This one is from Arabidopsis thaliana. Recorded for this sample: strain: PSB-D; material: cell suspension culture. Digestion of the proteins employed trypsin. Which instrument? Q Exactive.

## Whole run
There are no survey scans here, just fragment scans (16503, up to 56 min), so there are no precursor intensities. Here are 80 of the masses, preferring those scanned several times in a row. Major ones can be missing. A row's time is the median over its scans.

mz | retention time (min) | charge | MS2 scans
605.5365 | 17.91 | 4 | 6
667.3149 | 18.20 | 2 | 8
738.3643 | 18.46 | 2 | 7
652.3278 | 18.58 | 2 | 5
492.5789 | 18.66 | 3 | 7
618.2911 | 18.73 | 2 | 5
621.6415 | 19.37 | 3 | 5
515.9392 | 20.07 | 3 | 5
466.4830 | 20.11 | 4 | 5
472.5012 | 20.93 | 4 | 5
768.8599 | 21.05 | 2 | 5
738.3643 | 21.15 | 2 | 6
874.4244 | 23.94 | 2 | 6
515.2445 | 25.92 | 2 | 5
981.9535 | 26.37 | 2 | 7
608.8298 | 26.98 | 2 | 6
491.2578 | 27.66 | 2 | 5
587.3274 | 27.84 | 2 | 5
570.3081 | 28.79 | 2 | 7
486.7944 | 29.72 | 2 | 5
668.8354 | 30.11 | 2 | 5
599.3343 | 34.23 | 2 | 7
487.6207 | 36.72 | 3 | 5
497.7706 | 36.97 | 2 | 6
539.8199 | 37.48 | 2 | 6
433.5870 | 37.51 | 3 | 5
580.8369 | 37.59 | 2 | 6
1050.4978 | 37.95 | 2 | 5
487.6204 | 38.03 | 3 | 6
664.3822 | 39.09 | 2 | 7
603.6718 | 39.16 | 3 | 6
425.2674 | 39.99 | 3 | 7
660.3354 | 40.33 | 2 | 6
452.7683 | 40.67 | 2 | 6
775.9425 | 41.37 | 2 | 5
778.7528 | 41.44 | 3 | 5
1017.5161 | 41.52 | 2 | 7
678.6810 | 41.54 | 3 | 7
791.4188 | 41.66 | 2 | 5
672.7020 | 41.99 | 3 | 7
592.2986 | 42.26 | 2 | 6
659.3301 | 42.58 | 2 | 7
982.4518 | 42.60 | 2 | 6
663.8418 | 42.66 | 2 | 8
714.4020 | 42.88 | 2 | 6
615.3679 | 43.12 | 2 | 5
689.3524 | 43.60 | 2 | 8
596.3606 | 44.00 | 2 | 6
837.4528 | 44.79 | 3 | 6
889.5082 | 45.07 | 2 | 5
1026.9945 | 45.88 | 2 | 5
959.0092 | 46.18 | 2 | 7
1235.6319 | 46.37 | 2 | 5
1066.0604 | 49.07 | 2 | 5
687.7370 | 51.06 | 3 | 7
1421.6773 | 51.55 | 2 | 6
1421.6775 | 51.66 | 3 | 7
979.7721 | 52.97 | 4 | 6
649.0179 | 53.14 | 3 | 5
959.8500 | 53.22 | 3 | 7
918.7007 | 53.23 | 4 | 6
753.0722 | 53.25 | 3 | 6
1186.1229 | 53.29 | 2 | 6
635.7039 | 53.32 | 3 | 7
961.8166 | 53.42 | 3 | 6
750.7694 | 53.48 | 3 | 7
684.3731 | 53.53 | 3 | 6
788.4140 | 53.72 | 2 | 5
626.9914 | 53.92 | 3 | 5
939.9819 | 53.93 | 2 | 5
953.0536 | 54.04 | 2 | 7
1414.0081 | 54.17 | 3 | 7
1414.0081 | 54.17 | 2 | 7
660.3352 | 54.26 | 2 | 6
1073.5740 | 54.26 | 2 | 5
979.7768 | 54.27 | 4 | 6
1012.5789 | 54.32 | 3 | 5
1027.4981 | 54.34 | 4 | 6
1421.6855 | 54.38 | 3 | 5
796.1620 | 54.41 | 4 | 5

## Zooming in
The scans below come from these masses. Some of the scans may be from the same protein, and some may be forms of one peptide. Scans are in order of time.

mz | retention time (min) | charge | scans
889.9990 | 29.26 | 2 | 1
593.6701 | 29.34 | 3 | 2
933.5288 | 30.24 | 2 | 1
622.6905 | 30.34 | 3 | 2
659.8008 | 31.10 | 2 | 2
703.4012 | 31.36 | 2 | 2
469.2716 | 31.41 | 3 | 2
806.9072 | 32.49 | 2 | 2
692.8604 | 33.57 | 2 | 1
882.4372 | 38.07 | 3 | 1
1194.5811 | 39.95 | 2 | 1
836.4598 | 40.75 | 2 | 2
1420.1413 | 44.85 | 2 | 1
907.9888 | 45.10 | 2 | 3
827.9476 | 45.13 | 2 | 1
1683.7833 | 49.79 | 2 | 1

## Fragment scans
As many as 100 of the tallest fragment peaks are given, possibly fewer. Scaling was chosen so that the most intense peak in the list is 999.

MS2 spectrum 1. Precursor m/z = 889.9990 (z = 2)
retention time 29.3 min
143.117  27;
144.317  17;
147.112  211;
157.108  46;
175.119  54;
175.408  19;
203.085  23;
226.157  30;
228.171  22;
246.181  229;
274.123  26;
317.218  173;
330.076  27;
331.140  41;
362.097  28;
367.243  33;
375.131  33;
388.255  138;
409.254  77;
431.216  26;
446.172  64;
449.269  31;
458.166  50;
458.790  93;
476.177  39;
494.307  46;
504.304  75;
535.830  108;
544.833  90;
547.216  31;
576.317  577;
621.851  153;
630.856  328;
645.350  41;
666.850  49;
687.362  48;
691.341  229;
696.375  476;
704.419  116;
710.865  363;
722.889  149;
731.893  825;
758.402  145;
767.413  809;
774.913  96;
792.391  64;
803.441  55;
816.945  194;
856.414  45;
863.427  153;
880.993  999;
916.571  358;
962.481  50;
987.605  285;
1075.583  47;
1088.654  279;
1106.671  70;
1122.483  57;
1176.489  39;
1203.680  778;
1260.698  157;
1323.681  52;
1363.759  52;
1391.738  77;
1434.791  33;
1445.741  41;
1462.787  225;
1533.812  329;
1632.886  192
Call: RPIHSILVATN(deam)GMAAVK
Estimated confidence: confident
From: Acetyl-CoA carboxylase 2 (ACC2, F4I1L3)
Labelled peaks: 147.112 y1, 203.085 int. MA, 228.171 y2-18, 246.181 y2, 274.123 int. MAA, 317.218 y3, 331.140 int. GMAA, 367.243 b3, 375.131 int. N(deam)GMA, 388.255 y4, 458.790 b8(2+), 494.307 b9(2+), 504.304 b4, 535.830 b10-18(2+), 544.833 b10(2+), 576.317 y6, 621.851 b12-18(2+), 630.856 b12(2+), 687.362 b13-18(2+), 691.341 y7, 696.375 b13(2+), 704.419 b6, 722.889 b14-18(2+), 731.893 b14(2+), 758.402 b15-18(2+), 767.413 b15(2+), 792.391 y8, 803.441 y16-17(2+), 816.945 b16(2+), 863.427 y9, 880.993 precursor-18(2+), 916.571 b8, 987.605 b9, 1075.583 y11, 1088.654 b10, 1203.680 b11, 1260.698 b12, 1391.738 b13, 1434.791 a14, 1445.741 b14-17, 1462.787 b14, 1533.812 b15, 1632.886 b16

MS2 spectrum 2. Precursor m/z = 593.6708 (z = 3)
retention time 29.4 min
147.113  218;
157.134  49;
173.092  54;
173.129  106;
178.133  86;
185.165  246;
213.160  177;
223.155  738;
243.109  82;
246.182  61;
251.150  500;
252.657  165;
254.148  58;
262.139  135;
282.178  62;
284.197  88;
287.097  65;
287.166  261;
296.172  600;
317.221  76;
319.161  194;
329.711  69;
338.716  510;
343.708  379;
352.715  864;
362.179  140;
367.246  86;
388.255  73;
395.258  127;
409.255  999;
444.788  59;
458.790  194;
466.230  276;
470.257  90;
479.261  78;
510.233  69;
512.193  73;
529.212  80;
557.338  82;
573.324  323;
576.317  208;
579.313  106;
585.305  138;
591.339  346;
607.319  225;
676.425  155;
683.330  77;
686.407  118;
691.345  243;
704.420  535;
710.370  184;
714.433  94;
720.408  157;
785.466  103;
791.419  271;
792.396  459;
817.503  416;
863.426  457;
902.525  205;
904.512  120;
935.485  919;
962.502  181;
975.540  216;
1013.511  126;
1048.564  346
The same neutral mass as scan 1, at another charge and at about the same time. Recurring here: that scan's y1, y2, y3, y4, y6, y7, y8 and y9.
Call: RPIHSILVATN(deam)GMAAVK
Estimated confidence: confident
From: Acetyl-CoA carboxylase 2 (ACC2, F4I1L3)
Labelled peaks: 147.113 y1, 173.092 int. AT, 185.165 int. LV-28, 213.160 int. LV, 223.155 int. IH-28, 246.182 y2, 251.150 int. IH, 252.657 b4(2+), 284.197 int. LVA, 287.166 b5-18(2+), 296.172 b5(2+), 317.221 y3, 343.708 b6-18(2+), 352.715 b6(2+), 367.246 b3, 388.255 y4, 409.255 b7(2+), 458.790 b8(2+), 573.324 b5-18, 576.317 y6, 591.339 b5, 676.425 a6, 686.407 b6-18, 691.345 y7, 704.420 b6, 792.396 y8, 817.503 b7, 863.426 y9, 962.502 y10

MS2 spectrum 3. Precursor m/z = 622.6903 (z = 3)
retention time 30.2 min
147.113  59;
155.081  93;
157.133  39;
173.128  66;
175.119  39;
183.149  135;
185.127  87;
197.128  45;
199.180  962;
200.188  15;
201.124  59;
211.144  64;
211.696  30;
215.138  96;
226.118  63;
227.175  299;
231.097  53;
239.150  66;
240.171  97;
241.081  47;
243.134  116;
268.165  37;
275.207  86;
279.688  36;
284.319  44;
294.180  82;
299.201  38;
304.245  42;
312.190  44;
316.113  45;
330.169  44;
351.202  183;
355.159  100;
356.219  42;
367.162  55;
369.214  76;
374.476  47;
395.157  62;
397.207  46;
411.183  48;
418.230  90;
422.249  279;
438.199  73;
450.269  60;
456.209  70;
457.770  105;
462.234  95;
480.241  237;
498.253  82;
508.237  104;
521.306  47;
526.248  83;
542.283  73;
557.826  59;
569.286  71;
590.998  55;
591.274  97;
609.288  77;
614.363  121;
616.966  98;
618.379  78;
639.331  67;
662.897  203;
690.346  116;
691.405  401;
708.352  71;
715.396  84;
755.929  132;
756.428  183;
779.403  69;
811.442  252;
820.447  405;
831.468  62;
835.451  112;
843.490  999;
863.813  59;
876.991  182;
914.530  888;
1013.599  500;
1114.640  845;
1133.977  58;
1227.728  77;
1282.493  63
Call: IIEEGPITVAPQETIKK
Estimated confidence: confident
From: Acetyl-CoA carboxylase 2 (ACC2, F4I1L3)
Labelled peaks: 147.113 y1, 155.081 int. GP, 173.128 int. TV-28, 183.149 int. PI-28, 197.128 int. IT-18, 199.180 a2, 201.124 int. TV, 211.144 int. PI, 215.138 int. IT, 226.118 int. PQ, 227.175 b2, 231.097 int. ET, 243.134 int. IE, 268.165 int. GPI, 275.207 y2, 294.180 int. PIT-18, 312.190 int. PIT, 316.113 int. EEG, 355.159 int. PQE, 356.219 b3, 369.214 int. GPIT, 397.207 int. EGPI, 422.249 y7(2+), 456.209 int. PQET, 457.770 y8(2+), 542.283 b5, 557.826 y10(2+), 614.363 y11(2+), 618.379 y5, 639.331 b6, 662.897 y12(2+), 691.405 y13(2+), 755.929 y14(2+), 756.428 y14(2+)+i, 811.442 y15-18(2+), 820.447 y15(2+), 835.451 b8-18, 843.490 y7, 876.991 y16(2+), 914.530 y8, 1013.599 y9, 1114.640 y10, 1227.728 y11

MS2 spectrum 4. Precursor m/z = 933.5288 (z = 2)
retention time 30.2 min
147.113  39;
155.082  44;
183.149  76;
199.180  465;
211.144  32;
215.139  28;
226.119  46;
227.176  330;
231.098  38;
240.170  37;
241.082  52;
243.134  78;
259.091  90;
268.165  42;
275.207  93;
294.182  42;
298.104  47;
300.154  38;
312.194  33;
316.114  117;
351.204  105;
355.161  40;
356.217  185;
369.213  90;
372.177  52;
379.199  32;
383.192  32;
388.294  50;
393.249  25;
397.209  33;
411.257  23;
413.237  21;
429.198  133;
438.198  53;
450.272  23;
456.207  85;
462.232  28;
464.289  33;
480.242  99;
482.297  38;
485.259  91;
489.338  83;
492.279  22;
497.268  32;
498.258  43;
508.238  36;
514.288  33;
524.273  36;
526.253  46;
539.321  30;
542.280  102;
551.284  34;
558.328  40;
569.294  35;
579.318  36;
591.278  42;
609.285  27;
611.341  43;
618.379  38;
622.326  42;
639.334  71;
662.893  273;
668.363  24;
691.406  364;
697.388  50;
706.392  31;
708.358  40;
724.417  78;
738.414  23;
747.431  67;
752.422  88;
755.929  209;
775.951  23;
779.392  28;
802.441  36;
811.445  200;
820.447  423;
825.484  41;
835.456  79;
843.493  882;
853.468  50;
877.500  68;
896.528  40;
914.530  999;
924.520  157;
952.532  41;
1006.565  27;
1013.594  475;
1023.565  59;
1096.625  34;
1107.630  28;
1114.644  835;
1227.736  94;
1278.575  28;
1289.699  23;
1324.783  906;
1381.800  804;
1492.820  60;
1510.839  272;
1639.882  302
The same neutral mass as scan 3, in a different charge state and at about the same time. Recurring here: scan 3's y8, y9, y10, y11, y12(2+), y13(2+), y14(2+) and y15(2+).
Call: IIEEGPITVAPQETIKK
Estimated confidence: confident
From: Acetyl-CoA carboxylase 2 (ACC2, F4I1L3)
Labelled peaks: 147.113 y1, 155.082 int. GP, 183.149 int. PI-28, 199.180 a2, 211.144 int. PI, 215.139 int. IT, 226.119 int. PQ, 227.176 b2, 231.098 int. ET, 241.082 int. EE-18, 243.134 int. IE, 259.091 int. EE, 268.165 int. GPI, 275.207 y2, 298.104 int. EEG-18, 316.114 int. EEG, 355.161 int. PQE, 356.217 b3, 369.213 int. GPIT, 372.177 int. IEE, 388.294 y3, 397.209 int. EGPI, 411.257 int. PITV, 429.198 int. IEEG, 456.207 int. PQET, 482.297 int. PITVA, 485.259 b4, 489.338 y4, 514.288 a5, 524.273 b5-18, 542.280 b5, 569.294 int. PQETI, 611.341 a6, 618.379 y5, 639.334 b6, 662.893 y12(2+), 691.406 y13(2+), 697.388 int. PQETIK, 724.417 a7, 752.422 b7, 755.929 y14(2+), 811.445 y15-18(2+), 820.447 y15(2+), 825.484 y7-18, 835.456 b8-18, 843.493 y7, 853.468 b8, 896.528 y8-18, 914.530 y8, 924.520 precursor-18(2+), 952.532 b9, 1013.594 y9, 1023.565 b10, 1096.625 y10-18, 1114.644 y10, 1227.736 y11, 1324.783 y12, 1381.800 y13, 1492.820 y14-18, 1510.839 y14, 1639.882 y15

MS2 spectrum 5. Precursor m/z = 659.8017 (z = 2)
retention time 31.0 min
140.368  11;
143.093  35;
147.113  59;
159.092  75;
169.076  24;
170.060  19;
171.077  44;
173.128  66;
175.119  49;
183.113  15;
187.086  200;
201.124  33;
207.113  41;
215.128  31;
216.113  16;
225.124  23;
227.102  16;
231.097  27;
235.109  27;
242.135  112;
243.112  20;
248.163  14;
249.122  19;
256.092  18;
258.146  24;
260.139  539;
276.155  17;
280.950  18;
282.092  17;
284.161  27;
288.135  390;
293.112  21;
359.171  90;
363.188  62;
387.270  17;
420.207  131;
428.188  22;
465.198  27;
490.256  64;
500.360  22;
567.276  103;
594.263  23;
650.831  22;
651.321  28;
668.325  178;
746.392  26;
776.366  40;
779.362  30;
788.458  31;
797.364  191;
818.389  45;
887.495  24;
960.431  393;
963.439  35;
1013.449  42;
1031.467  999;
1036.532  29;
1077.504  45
Call: TWAYETFGSEK
Estimated confidence: confident
From: Acetyl-CoA carboxylase 2 (ACC2, F4I1L3)
Labelled peaks: 147.113 y1, 159.092 Imm-W, 207.113 int. AY-28, 231.097 int. ET, 235.109 int. AY, 249.122 int. TF, 258.146 y2-18, 260.139 a2, 276.155 y2, 288.135 b2, 293.112 int. YE, 359.171 b3, 363.188 y3, 420.207 y4, 465.198 int. AYET, 567.276 y5, 668.325 y6, 779.362 y7-18, 797.364 y7, 960.431 y8, 1013.449 y9-18, 1031.467 y9

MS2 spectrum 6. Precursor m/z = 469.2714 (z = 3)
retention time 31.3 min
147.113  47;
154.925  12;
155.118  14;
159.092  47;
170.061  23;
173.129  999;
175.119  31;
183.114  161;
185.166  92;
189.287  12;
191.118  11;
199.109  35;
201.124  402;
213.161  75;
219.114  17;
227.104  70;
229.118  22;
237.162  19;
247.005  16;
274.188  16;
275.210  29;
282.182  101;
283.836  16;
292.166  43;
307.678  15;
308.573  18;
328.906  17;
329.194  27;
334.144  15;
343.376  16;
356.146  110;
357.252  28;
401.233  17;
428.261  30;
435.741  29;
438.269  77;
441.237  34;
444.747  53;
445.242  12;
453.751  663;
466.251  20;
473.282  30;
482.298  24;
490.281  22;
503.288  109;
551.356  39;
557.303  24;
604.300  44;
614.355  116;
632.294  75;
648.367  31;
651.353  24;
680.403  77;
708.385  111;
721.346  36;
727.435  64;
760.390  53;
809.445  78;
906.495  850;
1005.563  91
Call: SLVTVPEEIYKK
Estimated confidence: confident
From: Acetyl-CoA carboxylase 2 (ACC2, F4I1L3)
Labelled peaks: 147.113 y1, 173.129 a2, 183.114 b2-18, 185.166 int. LV-28, 199.109 int. PE-28, 201.124 b2, 213.161 int. LV, 227.104 int. PE, 275.210 y2, 282.182 b3-18, 292.166 int. YK, 356.146 int. PEE, 401.233 b4, 438.269 y3, 444.747 y7-18(2+), 445.242 y7-17(2+), 453.751 y7(2+), 482.298 b5-18, 503.288 y8(2+), 551.356 y4, 632.294 int. PEEIY, 680.403 y5, 708.385 b7-18, 760.390 int. PEEIYK, 809.445 y6, 906.495 y7, 1005.563 y8

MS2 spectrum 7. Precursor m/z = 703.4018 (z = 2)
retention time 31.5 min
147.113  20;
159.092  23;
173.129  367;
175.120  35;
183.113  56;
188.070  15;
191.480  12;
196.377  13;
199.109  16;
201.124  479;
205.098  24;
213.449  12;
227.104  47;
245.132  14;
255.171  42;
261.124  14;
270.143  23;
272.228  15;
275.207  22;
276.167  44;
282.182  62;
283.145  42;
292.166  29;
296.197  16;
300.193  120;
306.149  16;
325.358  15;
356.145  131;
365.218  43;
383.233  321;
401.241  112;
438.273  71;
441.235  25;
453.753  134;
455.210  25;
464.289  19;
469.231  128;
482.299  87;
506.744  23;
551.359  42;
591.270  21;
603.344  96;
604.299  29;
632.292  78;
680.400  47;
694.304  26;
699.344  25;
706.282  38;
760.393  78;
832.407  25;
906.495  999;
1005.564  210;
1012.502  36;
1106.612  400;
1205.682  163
Same neutral mass as scan 6, in a different charge state and at about the same time. Shared peaks include scan 6's y1, y2, y3, y4, y5, y7, y7(2+) and y8.
Call: SLVTVPEEIYKK
Estimated confidence: confident
From: Acetyl-CoA carboxylase 2 (ACC2, F4I1L3)
Labelled peaks: 147.113 y1, 173.129 a2, 183.113 b2-18, 199.109 int. PE-28, 201.124 b2, 227.104 int. PE, 275.207 y2, 282.182 b3-18, 292.166 int. YK, 300.193 b3, 356.145 int. PEE, 383.233 b4-18, 401.241 b4, 438.273 y3, 453.753 y7(2+), 469.231 int. PEEI, 482.299 b5-18, 551.359 y4, 603.344 y10(2+), 632.292 int. PEEIY, 680.400 y5, 760.393 int. PEEIYK, 906.495 y7, 1005.564 y8, 1106.612 y9, 1205.682 y10

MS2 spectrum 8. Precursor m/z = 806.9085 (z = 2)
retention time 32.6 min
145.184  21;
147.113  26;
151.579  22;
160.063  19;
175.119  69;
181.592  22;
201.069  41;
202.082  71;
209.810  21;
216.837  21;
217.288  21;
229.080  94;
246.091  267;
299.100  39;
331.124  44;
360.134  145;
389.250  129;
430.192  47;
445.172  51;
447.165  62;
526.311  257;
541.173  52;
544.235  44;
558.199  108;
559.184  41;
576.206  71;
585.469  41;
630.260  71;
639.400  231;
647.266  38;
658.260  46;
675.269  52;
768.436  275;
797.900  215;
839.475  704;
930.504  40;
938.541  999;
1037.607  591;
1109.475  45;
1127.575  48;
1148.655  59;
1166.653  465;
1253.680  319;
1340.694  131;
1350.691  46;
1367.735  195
Call: MNNSEVVAEIHTLR
Estimated confidence: confident
From: a variant or close relative of Acetyl-CoA carboxylase 2 (ACC2, F4I1L3)
Labelled peaks: 175.119 y1, 202.082 int. NS, 246.091 b2, 331.124 int. NSE, 360.134 b3, 389.250 y3, 430.192 int. NSEV, 447.165 b4, 526.311 y4, 558.199 b5-18, 559.184 b5-17, 576.206 b5, 639.400 y5, 675.269 b6, 768.436 y6, 797.900 precursor-18(2+), 839.475 y7, 938.541 y8, 1037.607 y9, 1166.653 y10, 1253.680 y11, 1350.691 y12-17, 1367.735 y12

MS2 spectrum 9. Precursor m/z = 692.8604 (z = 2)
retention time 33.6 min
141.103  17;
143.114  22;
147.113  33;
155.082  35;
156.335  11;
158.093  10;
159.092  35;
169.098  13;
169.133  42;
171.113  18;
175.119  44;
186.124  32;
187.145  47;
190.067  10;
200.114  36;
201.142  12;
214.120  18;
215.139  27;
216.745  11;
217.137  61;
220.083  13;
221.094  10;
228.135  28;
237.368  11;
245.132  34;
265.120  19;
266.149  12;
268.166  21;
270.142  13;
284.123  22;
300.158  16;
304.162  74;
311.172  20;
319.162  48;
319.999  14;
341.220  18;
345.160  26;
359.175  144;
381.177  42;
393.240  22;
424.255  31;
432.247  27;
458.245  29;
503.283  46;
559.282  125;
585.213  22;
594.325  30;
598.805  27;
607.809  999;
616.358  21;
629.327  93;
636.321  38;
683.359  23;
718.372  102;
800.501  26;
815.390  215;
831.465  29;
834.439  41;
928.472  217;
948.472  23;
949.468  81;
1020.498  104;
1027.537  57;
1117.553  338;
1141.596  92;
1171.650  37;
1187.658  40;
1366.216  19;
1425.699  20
Call: LGPPADSMIALGDK
Estimated confidence: confident
From: Acetyl-CoA carboxylase 2 (ACC2, F4I1L3)
Labelled peaks: 141.103 int. PA-28, 147.113 y1, 155.082 int. GP, 169.098 int. PA, 171.113 b2, 217.137 int. MI-28, 245.132 int. MI, 266.149 int. PPA, 268.166 b3, 284.123 int. PAD, 319.162 y3, 381.177 int. PPAD, 432.247 y4, 503.283 y5, 559.282 y11(2+), 598.805 y12-18(2+), 607.809 y12(2+), 636.321 y13(2+), 834.439 y8, 949.468 y9, 1020.498 y10, 1117.553 y11

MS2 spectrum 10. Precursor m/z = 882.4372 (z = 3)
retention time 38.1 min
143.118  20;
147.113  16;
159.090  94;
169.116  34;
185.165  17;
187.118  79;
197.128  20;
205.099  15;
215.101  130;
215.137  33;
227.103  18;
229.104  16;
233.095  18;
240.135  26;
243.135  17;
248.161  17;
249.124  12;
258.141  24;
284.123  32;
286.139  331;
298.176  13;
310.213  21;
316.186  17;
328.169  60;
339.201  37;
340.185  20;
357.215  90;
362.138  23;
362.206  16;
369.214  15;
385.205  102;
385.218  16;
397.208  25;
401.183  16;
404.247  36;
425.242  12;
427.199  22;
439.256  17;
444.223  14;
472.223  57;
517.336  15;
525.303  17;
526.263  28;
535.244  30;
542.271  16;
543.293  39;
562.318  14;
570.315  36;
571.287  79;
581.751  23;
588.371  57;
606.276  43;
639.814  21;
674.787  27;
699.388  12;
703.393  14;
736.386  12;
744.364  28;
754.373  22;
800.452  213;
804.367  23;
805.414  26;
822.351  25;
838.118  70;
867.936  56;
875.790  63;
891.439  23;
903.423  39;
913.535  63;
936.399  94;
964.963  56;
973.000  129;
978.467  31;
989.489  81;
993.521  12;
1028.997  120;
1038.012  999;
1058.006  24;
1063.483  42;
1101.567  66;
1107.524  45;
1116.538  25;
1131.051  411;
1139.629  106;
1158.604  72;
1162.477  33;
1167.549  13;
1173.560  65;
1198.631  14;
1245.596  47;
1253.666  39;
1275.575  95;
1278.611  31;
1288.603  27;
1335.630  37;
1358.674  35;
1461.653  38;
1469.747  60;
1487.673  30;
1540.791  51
Call: VDAVWPGWGHASENPELPDALKEK
Estimated confidence: confident
From: Acetyl-CoA carboxylase 2 (ACC2, F4I1L3)
Labelled peaks: 147.113 y1, 159.090 Imm-W, 215.101 b2, 215.137 int. EL-28, 227.103 int. PE, 243.135 int. EL, 258.141 a3, 284.123 int. PDA, 286.139 b3, 340.185 int. PEL, 357.215 a4, 385.205 b4, 397.208 int. LPDA, 404.247 y3, 517.336 y4, 525.303 int. PDALK, 535.244 int. PGWGH, 543.293 a5, 570.315 y10(2+), 571.287 b5, 588.371 y5, 606.276 int. PGWGHA, 703.393 y6, 800.452 y7, 867.936 y16(2+), 913.535 y8, 989.489 y18(2+), 1028.997 y19-18(2+), 1038.012 y19(2+), 1131.051 y20(2+), 1139.629 y10, 1253.666 y11, 1469.747 y13, 1540.791 y14

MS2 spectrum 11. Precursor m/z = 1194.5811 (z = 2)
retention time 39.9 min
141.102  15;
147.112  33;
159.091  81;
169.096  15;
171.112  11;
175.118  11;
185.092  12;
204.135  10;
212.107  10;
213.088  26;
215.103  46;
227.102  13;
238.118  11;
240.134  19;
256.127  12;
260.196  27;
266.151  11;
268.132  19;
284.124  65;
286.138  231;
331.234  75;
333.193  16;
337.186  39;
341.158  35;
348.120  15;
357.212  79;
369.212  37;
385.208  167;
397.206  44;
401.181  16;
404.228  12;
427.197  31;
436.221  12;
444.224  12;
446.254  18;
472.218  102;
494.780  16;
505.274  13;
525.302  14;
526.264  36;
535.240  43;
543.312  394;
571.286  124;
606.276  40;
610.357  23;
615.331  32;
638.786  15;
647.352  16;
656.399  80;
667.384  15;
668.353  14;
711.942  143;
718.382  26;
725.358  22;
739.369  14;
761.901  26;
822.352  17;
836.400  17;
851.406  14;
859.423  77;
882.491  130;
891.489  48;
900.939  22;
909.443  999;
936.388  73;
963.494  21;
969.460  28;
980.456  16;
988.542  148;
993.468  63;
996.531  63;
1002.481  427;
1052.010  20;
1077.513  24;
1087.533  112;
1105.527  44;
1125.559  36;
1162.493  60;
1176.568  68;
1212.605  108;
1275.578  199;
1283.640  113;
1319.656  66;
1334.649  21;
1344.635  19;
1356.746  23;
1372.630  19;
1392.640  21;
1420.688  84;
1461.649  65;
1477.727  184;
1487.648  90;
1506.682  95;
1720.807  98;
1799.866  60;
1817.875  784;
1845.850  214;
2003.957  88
Against scan 10, this peptide measures about 257.14 Da lighter. Recurring here: that scan's b2, b3, b4, b5 and y1. Shifted by that mass: that scan's y4 to 260.196 (y2 here), y5 to 331.234 (y3 here), y6 to 446.254 (y4 here), y7 to 543.312 (y5 here), y8 to 656.399 (y6 here).
Call: VDAVWPGWGHASENPELPDALK
Estimated confidence: confident
From: Acetyl-CoA carboxylase 2 (ACC2, F4I1L3)
Labelled peaks: 147.112 y1, 159.091 Imm-W, 171.112 int. AV, 185.092 int. PD-28, 213.088 int. PD, 215.103 b2, 227.102 int. PE, 260.196 y2, 268.132 b3-18, 284.124 int. PDA, 286.138 b3, 331.234 y3, 341.158 int. WPG, 357.212 a4, 385.208 b4, 397.206 int. LPDA, 446.254 y4, 472.218 int. DAVW, 525.302 y5-18, 535.240 int. PGWGH, 543.312 y5, 571.286 b5, 606.276 int. PGWGHA, 656.399 y6, 725.358 b7, 739.369 y14(2+), 882.491 y8, 900.939 y17-17(2+), 909.443 y17(2+), 993.468 y18-18(2+), 996.531 y9, 1002.481 y18(2+), 1052.010 y19(2+), 1087.533 y20(2+), 1105.527 b10, 1125.559 y10, 1176.568 b11, 1212.605 y11, 1283.640 y12, 1392.640 b13, 1420.688 y13, 1477.727 y14, 1506.682 b14, 1720.807 y16, 1799.866 y17-18, 1817.875 y17, 1845.850 b17, 2003.957 y18

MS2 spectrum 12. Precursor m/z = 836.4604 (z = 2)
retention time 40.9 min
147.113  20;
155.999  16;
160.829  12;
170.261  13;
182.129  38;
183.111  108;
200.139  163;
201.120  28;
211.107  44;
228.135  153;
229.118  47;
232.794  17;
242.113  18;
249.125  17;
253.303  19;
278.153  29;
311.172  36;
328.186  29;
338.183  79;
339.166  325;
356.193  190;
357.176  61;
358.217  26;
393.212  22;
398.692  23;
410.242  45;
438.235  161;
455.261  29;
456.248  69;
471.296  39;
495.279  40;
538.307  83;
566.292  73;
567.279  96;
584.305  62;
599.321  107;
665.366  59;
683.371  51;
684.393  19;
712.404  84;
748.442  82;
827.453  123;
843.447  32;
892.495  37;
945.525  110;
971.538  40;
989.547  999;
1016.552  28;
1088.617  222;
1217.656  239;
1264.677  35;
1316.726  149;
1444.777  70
Call: QVQVEVPGSPIFIMK
Estimated confidence: confident
From: a variant or close relative of Acetyl-CoA carboxylase 2 (ACC2, F4I1L3)
Labelled peaks: 147.113 y1, 200.139 a2, 211.107 b2-17, 228.135 b2, 229.118 int. VE, 242.113 int. PGS, 278.153 y2, 328.186 int. VEV, 338.183 b3-18, 339.166 b3-17, 356.193 b3, 357.176 int. QVE, 438.235 b4-17, 455.261 b4, 456.248 int. VQVE, 471.296 int. PIFI, 495.279 y9(2+), 538.307 y4, 566.292 b5-18, 567.279 b5-17, 584.305 b5, 599.321 int. PGSPIF, 665.366 b6-18, 683.371 b6, 748.442 y6, 827.453 precursor-18(2+), 892.495 y8, 971.538 y9-18, 989.547 y9, 1088.617 y10, 1217.656 y11, 1316.726 y12, 1444.777 y13

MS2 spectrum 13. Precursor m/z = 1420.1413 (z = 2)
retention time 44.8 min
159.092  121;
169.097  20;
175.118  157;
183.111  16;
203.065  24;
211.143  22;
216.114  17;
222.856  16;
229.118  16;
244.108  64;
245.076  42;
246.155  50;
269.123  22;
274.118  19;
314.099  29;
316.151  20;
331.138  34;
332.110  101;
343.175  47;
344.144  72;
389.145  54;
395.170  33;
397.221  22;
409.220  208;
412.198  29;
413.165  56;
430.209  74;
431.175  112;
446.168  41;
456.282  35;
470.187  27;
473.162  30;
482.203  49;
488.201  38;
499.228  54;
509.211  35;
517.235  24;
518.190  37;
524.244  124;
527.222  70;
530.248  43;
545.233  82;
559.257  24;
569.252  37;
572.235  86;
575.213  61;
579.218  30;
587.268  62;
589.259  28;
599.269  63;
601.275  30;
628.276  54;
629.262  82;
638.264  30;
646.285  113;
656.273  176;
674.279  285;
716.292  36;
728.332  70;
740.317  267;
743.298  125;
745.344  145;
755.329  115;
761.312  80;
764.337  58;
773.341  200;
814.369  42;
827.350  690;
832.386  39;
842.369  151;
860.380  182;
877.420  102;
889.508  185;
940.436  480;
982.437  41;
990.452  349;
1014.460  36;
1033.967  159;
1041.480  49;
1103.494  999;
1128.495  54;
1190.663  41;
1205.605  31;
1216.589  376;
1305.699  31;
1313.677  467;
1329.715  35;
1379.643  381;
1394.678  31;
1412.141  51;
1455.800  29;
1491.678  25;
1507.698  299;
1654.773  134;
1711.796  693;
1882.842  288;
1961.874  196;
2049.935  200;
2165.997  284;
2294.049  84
Call: VGWSDEVSPGNGFQYIYLSSEDYAR
Estimated confidence: confident
From: a variant or close relative of Acetyl-CoA carboxylase 2 (ACC2, F4I1L3)
Labelled peaks: 159.092 Imm-W, 175.118 y1, 203.065 int. SD, 216.114 int. GW-28, 229.118 int. EV, 244.108 int. GW, 245.076 int. DE, 246.155 y2, 269.123 int. PGN, 274.118 int. WS, 314.099 int. SDE-18, 316.151 int. EVS, 331.138 int. GWS, 332.110 int. SDE, 343.175 b3, 344.144 int. DEV, 389.145 int. WSD, 409.220 y3, 412.198 b4-18, 430.209 b4, 431.175 int. SDEV, 446.168 int. GWSD, 517.235 a5, 518.190 int. WSDE, 524.244 y4, 527.222 b5-18, 545.233 b5, 601.275 int. PGNGFQ, 646.285 a6, 656.273 b6-18, 674.279 b6, 740.317 y6, 745.344 y12-18(2+), 755.329 b7-18, 773.341 b7, 827.350 y7, 832.386 a8, 842.369 b8-18, 860.380 b8, 940.436 y8, 990.452 y17(2+), 1014.460 b10, 1033.967 y18(2+), 1103.494 y9, 1128.495 b11, 1216.589 y10, 1379.643 y11, 1507.698 y12, 1654.773 y13, 1711.796 y14, 1882.842 y16, 1961.874 y17-18, 2049.935 y18-17, 2165.997 y19

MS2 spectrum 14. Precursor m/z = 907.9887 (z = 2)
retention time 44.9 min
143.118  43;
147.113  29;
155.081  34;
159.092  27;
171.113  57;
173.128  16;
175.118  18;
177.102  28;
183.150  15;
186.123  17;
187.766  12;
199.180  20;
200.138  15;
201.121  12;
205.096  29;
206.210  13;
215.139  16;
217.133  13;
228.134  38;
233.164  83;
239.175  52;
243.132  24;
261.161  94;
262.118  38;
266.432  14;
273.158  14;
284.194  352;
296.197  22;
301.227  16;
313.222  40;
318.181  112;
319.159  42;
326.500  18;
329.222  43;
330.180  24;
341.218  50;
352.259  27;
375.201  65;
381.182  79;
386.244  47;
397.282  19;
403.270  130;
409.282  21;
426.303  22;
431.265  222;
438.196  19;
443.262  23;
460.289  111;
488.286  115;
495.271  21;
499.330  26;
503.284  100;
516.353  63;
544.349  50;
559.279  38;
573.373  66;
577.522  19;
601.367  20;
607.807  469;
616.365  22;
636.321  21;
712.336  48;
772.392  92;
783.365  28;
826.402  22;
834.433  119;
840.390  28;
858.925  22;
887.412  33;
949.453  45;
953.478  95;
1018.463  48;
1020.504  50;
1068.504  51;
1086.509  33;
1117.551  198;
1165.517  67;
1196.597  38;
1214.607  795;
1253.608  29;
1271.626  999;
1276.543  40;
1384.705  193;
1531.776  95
Compared with scan 9, this peptide measures about 430.26 Da heavier. Shared peaks include scan 9's y5, y8, y9, y10, y11, y11(2+), y12(2+) and y13(2+). Moved by the same mass: scan 9's b2 to 601.367 (b6 here).
Call: GIIFLGPPADSMIALGDK
Estimated confidence: confident
From: Acetyl-CoA carboxylase 2 (ACC2, F4I1L3)
Labelled peaks: 143.118 a2, 147.113 y1, 155.081 int. GP, 171.113 b2, 233.164 int. IF-28, 261.161 int. IF, 284.194 b3, 318.181 int. FLG, 319.159 y3, 403.270 a4, 431.265 b4, 503.284 y5, 516.353 a5, 544.349 b5, 559.279 y11(2+), 573.373 a6, 601.367 b6, 607.807 y12(2+), 616.365 y6, 636.321 y13(2+), 834.433 y8, 949.453 y9, 1020.504 y10, 1117.551 y11, 1196.597 y12-18, 1214.607 y12, 1253.608 y13-18, 1271.626 y13, 1384.705 y14, 1531.776 y15

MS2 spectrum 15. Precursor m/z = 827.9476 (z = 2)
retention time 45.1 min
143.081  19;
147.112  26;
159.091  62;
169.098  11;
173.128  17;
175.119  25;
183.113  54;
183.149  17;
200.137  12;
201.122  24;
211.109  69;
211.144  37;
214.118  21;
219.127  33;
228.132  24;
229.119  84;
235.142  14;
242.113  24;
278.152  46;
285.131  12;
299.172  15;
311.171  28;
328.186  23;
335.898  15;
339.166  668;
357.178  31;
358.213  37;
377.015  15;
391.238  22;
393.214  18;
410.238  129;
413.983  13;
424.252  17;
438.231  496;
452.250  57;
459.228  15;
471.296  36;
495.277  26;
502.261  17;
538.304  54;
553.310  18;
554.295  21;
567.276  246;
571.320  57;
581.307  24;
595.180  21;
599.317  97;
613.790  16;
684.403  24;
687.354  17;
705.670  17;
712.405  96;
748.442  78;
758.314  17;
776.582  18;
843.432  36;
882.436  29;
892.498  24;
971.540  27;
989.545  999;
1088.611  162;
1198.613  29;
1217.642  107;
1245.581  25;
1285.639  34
Relative to scan 12, the neutral mass is about 17.03 Da lighter. Recurring here: scan 12's y2, y4, y6, y8, y9, y9(2+), y10 and y11. Shifted by that mass: scan 12's b2 to 211.109, b3 to 339.166, b4 to 438.231, b5 to 567.276.
Call: (pyro)-QVQVEVPGSPIFIMK
Estimated confidence: confident
From: a variant or close relative of Acetyl-CoA carboxylase 2 (ACC2, F4I1L3)
Labelled peaks: 147.112 y1, 183.113 a2, 183.149 int. PI-28, 200.137 int. VQ-28, 201.122 int. VE-28, 211.109 b2, 211.144 int. PI, 228.132 int. VQ, 229.119 int. VE, 242.113 int. PGS, 278.152 y2, 311.171 a3, 328.186 int. VEV, 339.166 b3, 357.178 int. QVE, 358.213 int. PIF, 391.238 y3, 410.238 a4, 438.231 b4, 452.250 int. PGSPI, 471.296 int. PIFI, 495.277 y9(2+), 538.304 y4, 567.276 b5, 599.317 int. PGSPIF, 748.442 y6, 892.498 y8, 971.540 y9-18, 989.545 y9, 1088.611 y10, 1217.642 y11

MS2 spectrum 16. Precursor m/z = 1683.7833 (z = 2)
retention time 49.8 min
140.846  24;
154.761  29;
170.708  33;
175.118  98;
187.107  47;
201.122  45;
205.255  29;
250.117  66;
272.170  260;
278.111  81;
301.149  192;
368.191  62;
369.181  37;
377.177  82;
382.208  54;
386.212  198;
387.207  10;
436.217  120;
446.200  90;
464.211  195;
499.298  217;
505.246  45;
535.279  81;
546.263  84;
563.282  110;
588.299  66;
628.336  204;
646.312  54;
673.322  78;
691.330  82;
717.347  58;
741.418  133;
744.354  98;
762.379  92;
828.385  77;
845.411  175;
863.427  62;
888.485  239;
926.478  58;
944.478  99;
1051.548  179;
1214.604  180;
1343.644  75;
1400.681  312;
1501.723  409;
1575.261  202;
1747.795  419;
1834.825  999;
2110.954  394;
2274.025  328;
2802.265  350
Call: SVNYVGAATVEYLYSMDTGEYYFLELNPR via the M+2 peak
Estimated confidence: confident
From: Acetyl-CoA carboxylase 2 (ACC2, F4I1L3) (or a close relative)
Labelled peaks: 175.118 y1, 187.107 b2, 201.122 int. TV, 250.117 int. NY-28, 272.170 y2, 278.111 int. NY, 301.149 b3, 369.181 y3-17, 377.177 int. VNY, 386.212 y3, 436.217 a4, 446.200 b4-18, 464.211 b4, 499.298 y4, 546.263 b5-17, 563.282 b5, 628.336 y5, 673.322 b7-18, 691.330 b7, 741.418 y6, 744.354 b8-18, 762.379 b8, 845.411 b9-18, 863.427 b9, 888.485 y7, 944.478 b10-18, 1051.548 y8, 1214.604 y9, 1343.644 y10, 1400.681 y11, 1501.723 y12, 1747.795 y14, 1834.825 y15, 2110.954 y17, 2274.025 y18, 2802.265 y24

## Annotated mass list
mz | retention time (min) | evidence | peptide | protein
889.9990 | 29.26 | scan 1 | RPIHSILVATN(deam)GMAAVK | ACC2
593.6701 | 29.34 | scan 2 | RPIHSILVATN(deam)GMAAVK | ACC2
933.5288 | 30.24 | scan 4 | IIEEGPITVAPQETIKK | ACC2
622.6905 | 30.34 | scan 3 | IIEEGPITVAPQETIKK | ACC2
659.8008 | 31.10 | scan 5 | TWAYETFGSEK | ACC2
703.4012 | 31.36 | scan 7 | SLVTVPEEIYKK | ACC2
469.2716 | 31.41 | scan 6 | SLVTVPEEIYKK | ACC2
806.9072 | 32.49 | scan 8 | MNNSEVVAEIHTLR | a variant or close relative of ACC2
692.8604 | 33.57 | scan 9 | LGPPADSMIALGDK | ACC2
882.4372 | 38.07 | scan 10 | VDAVWPGWGHASENPELPDALKEK | ACC2
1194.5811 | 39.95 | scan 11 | VDAVWPGWGHASENPELPDALK | ACC2
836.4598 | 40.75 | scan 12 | QVQVEVPGSPIFIMK | a variant or close relative of ACC2
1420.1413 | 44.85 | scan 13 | VGWSDEVSPGNGFQYIYLSSEDYAR | a variant or close relative of ACC2
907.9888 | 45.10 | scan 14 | GIIFLGPPADSMIALGDK | ACC2
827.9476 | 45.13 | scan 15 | (pyro)-QVQVEVPGSPIFIMK | a variant or close relative of ACC2
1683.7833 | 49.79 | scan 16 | SVNYVGAATVEYLYSMDTGEYYFLELNPR via the M+2 peak | ACC2 (or a close relative)

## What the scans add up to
- Scans 1, 2, 3, 4, 5, 6, 7, 8, 9, 10, 11, 12, 13, 14, 15 and 16: 12 peptides of Acetyl-CoA carboxylase 2 (ACC2, F4I1L3) or of its close relatives.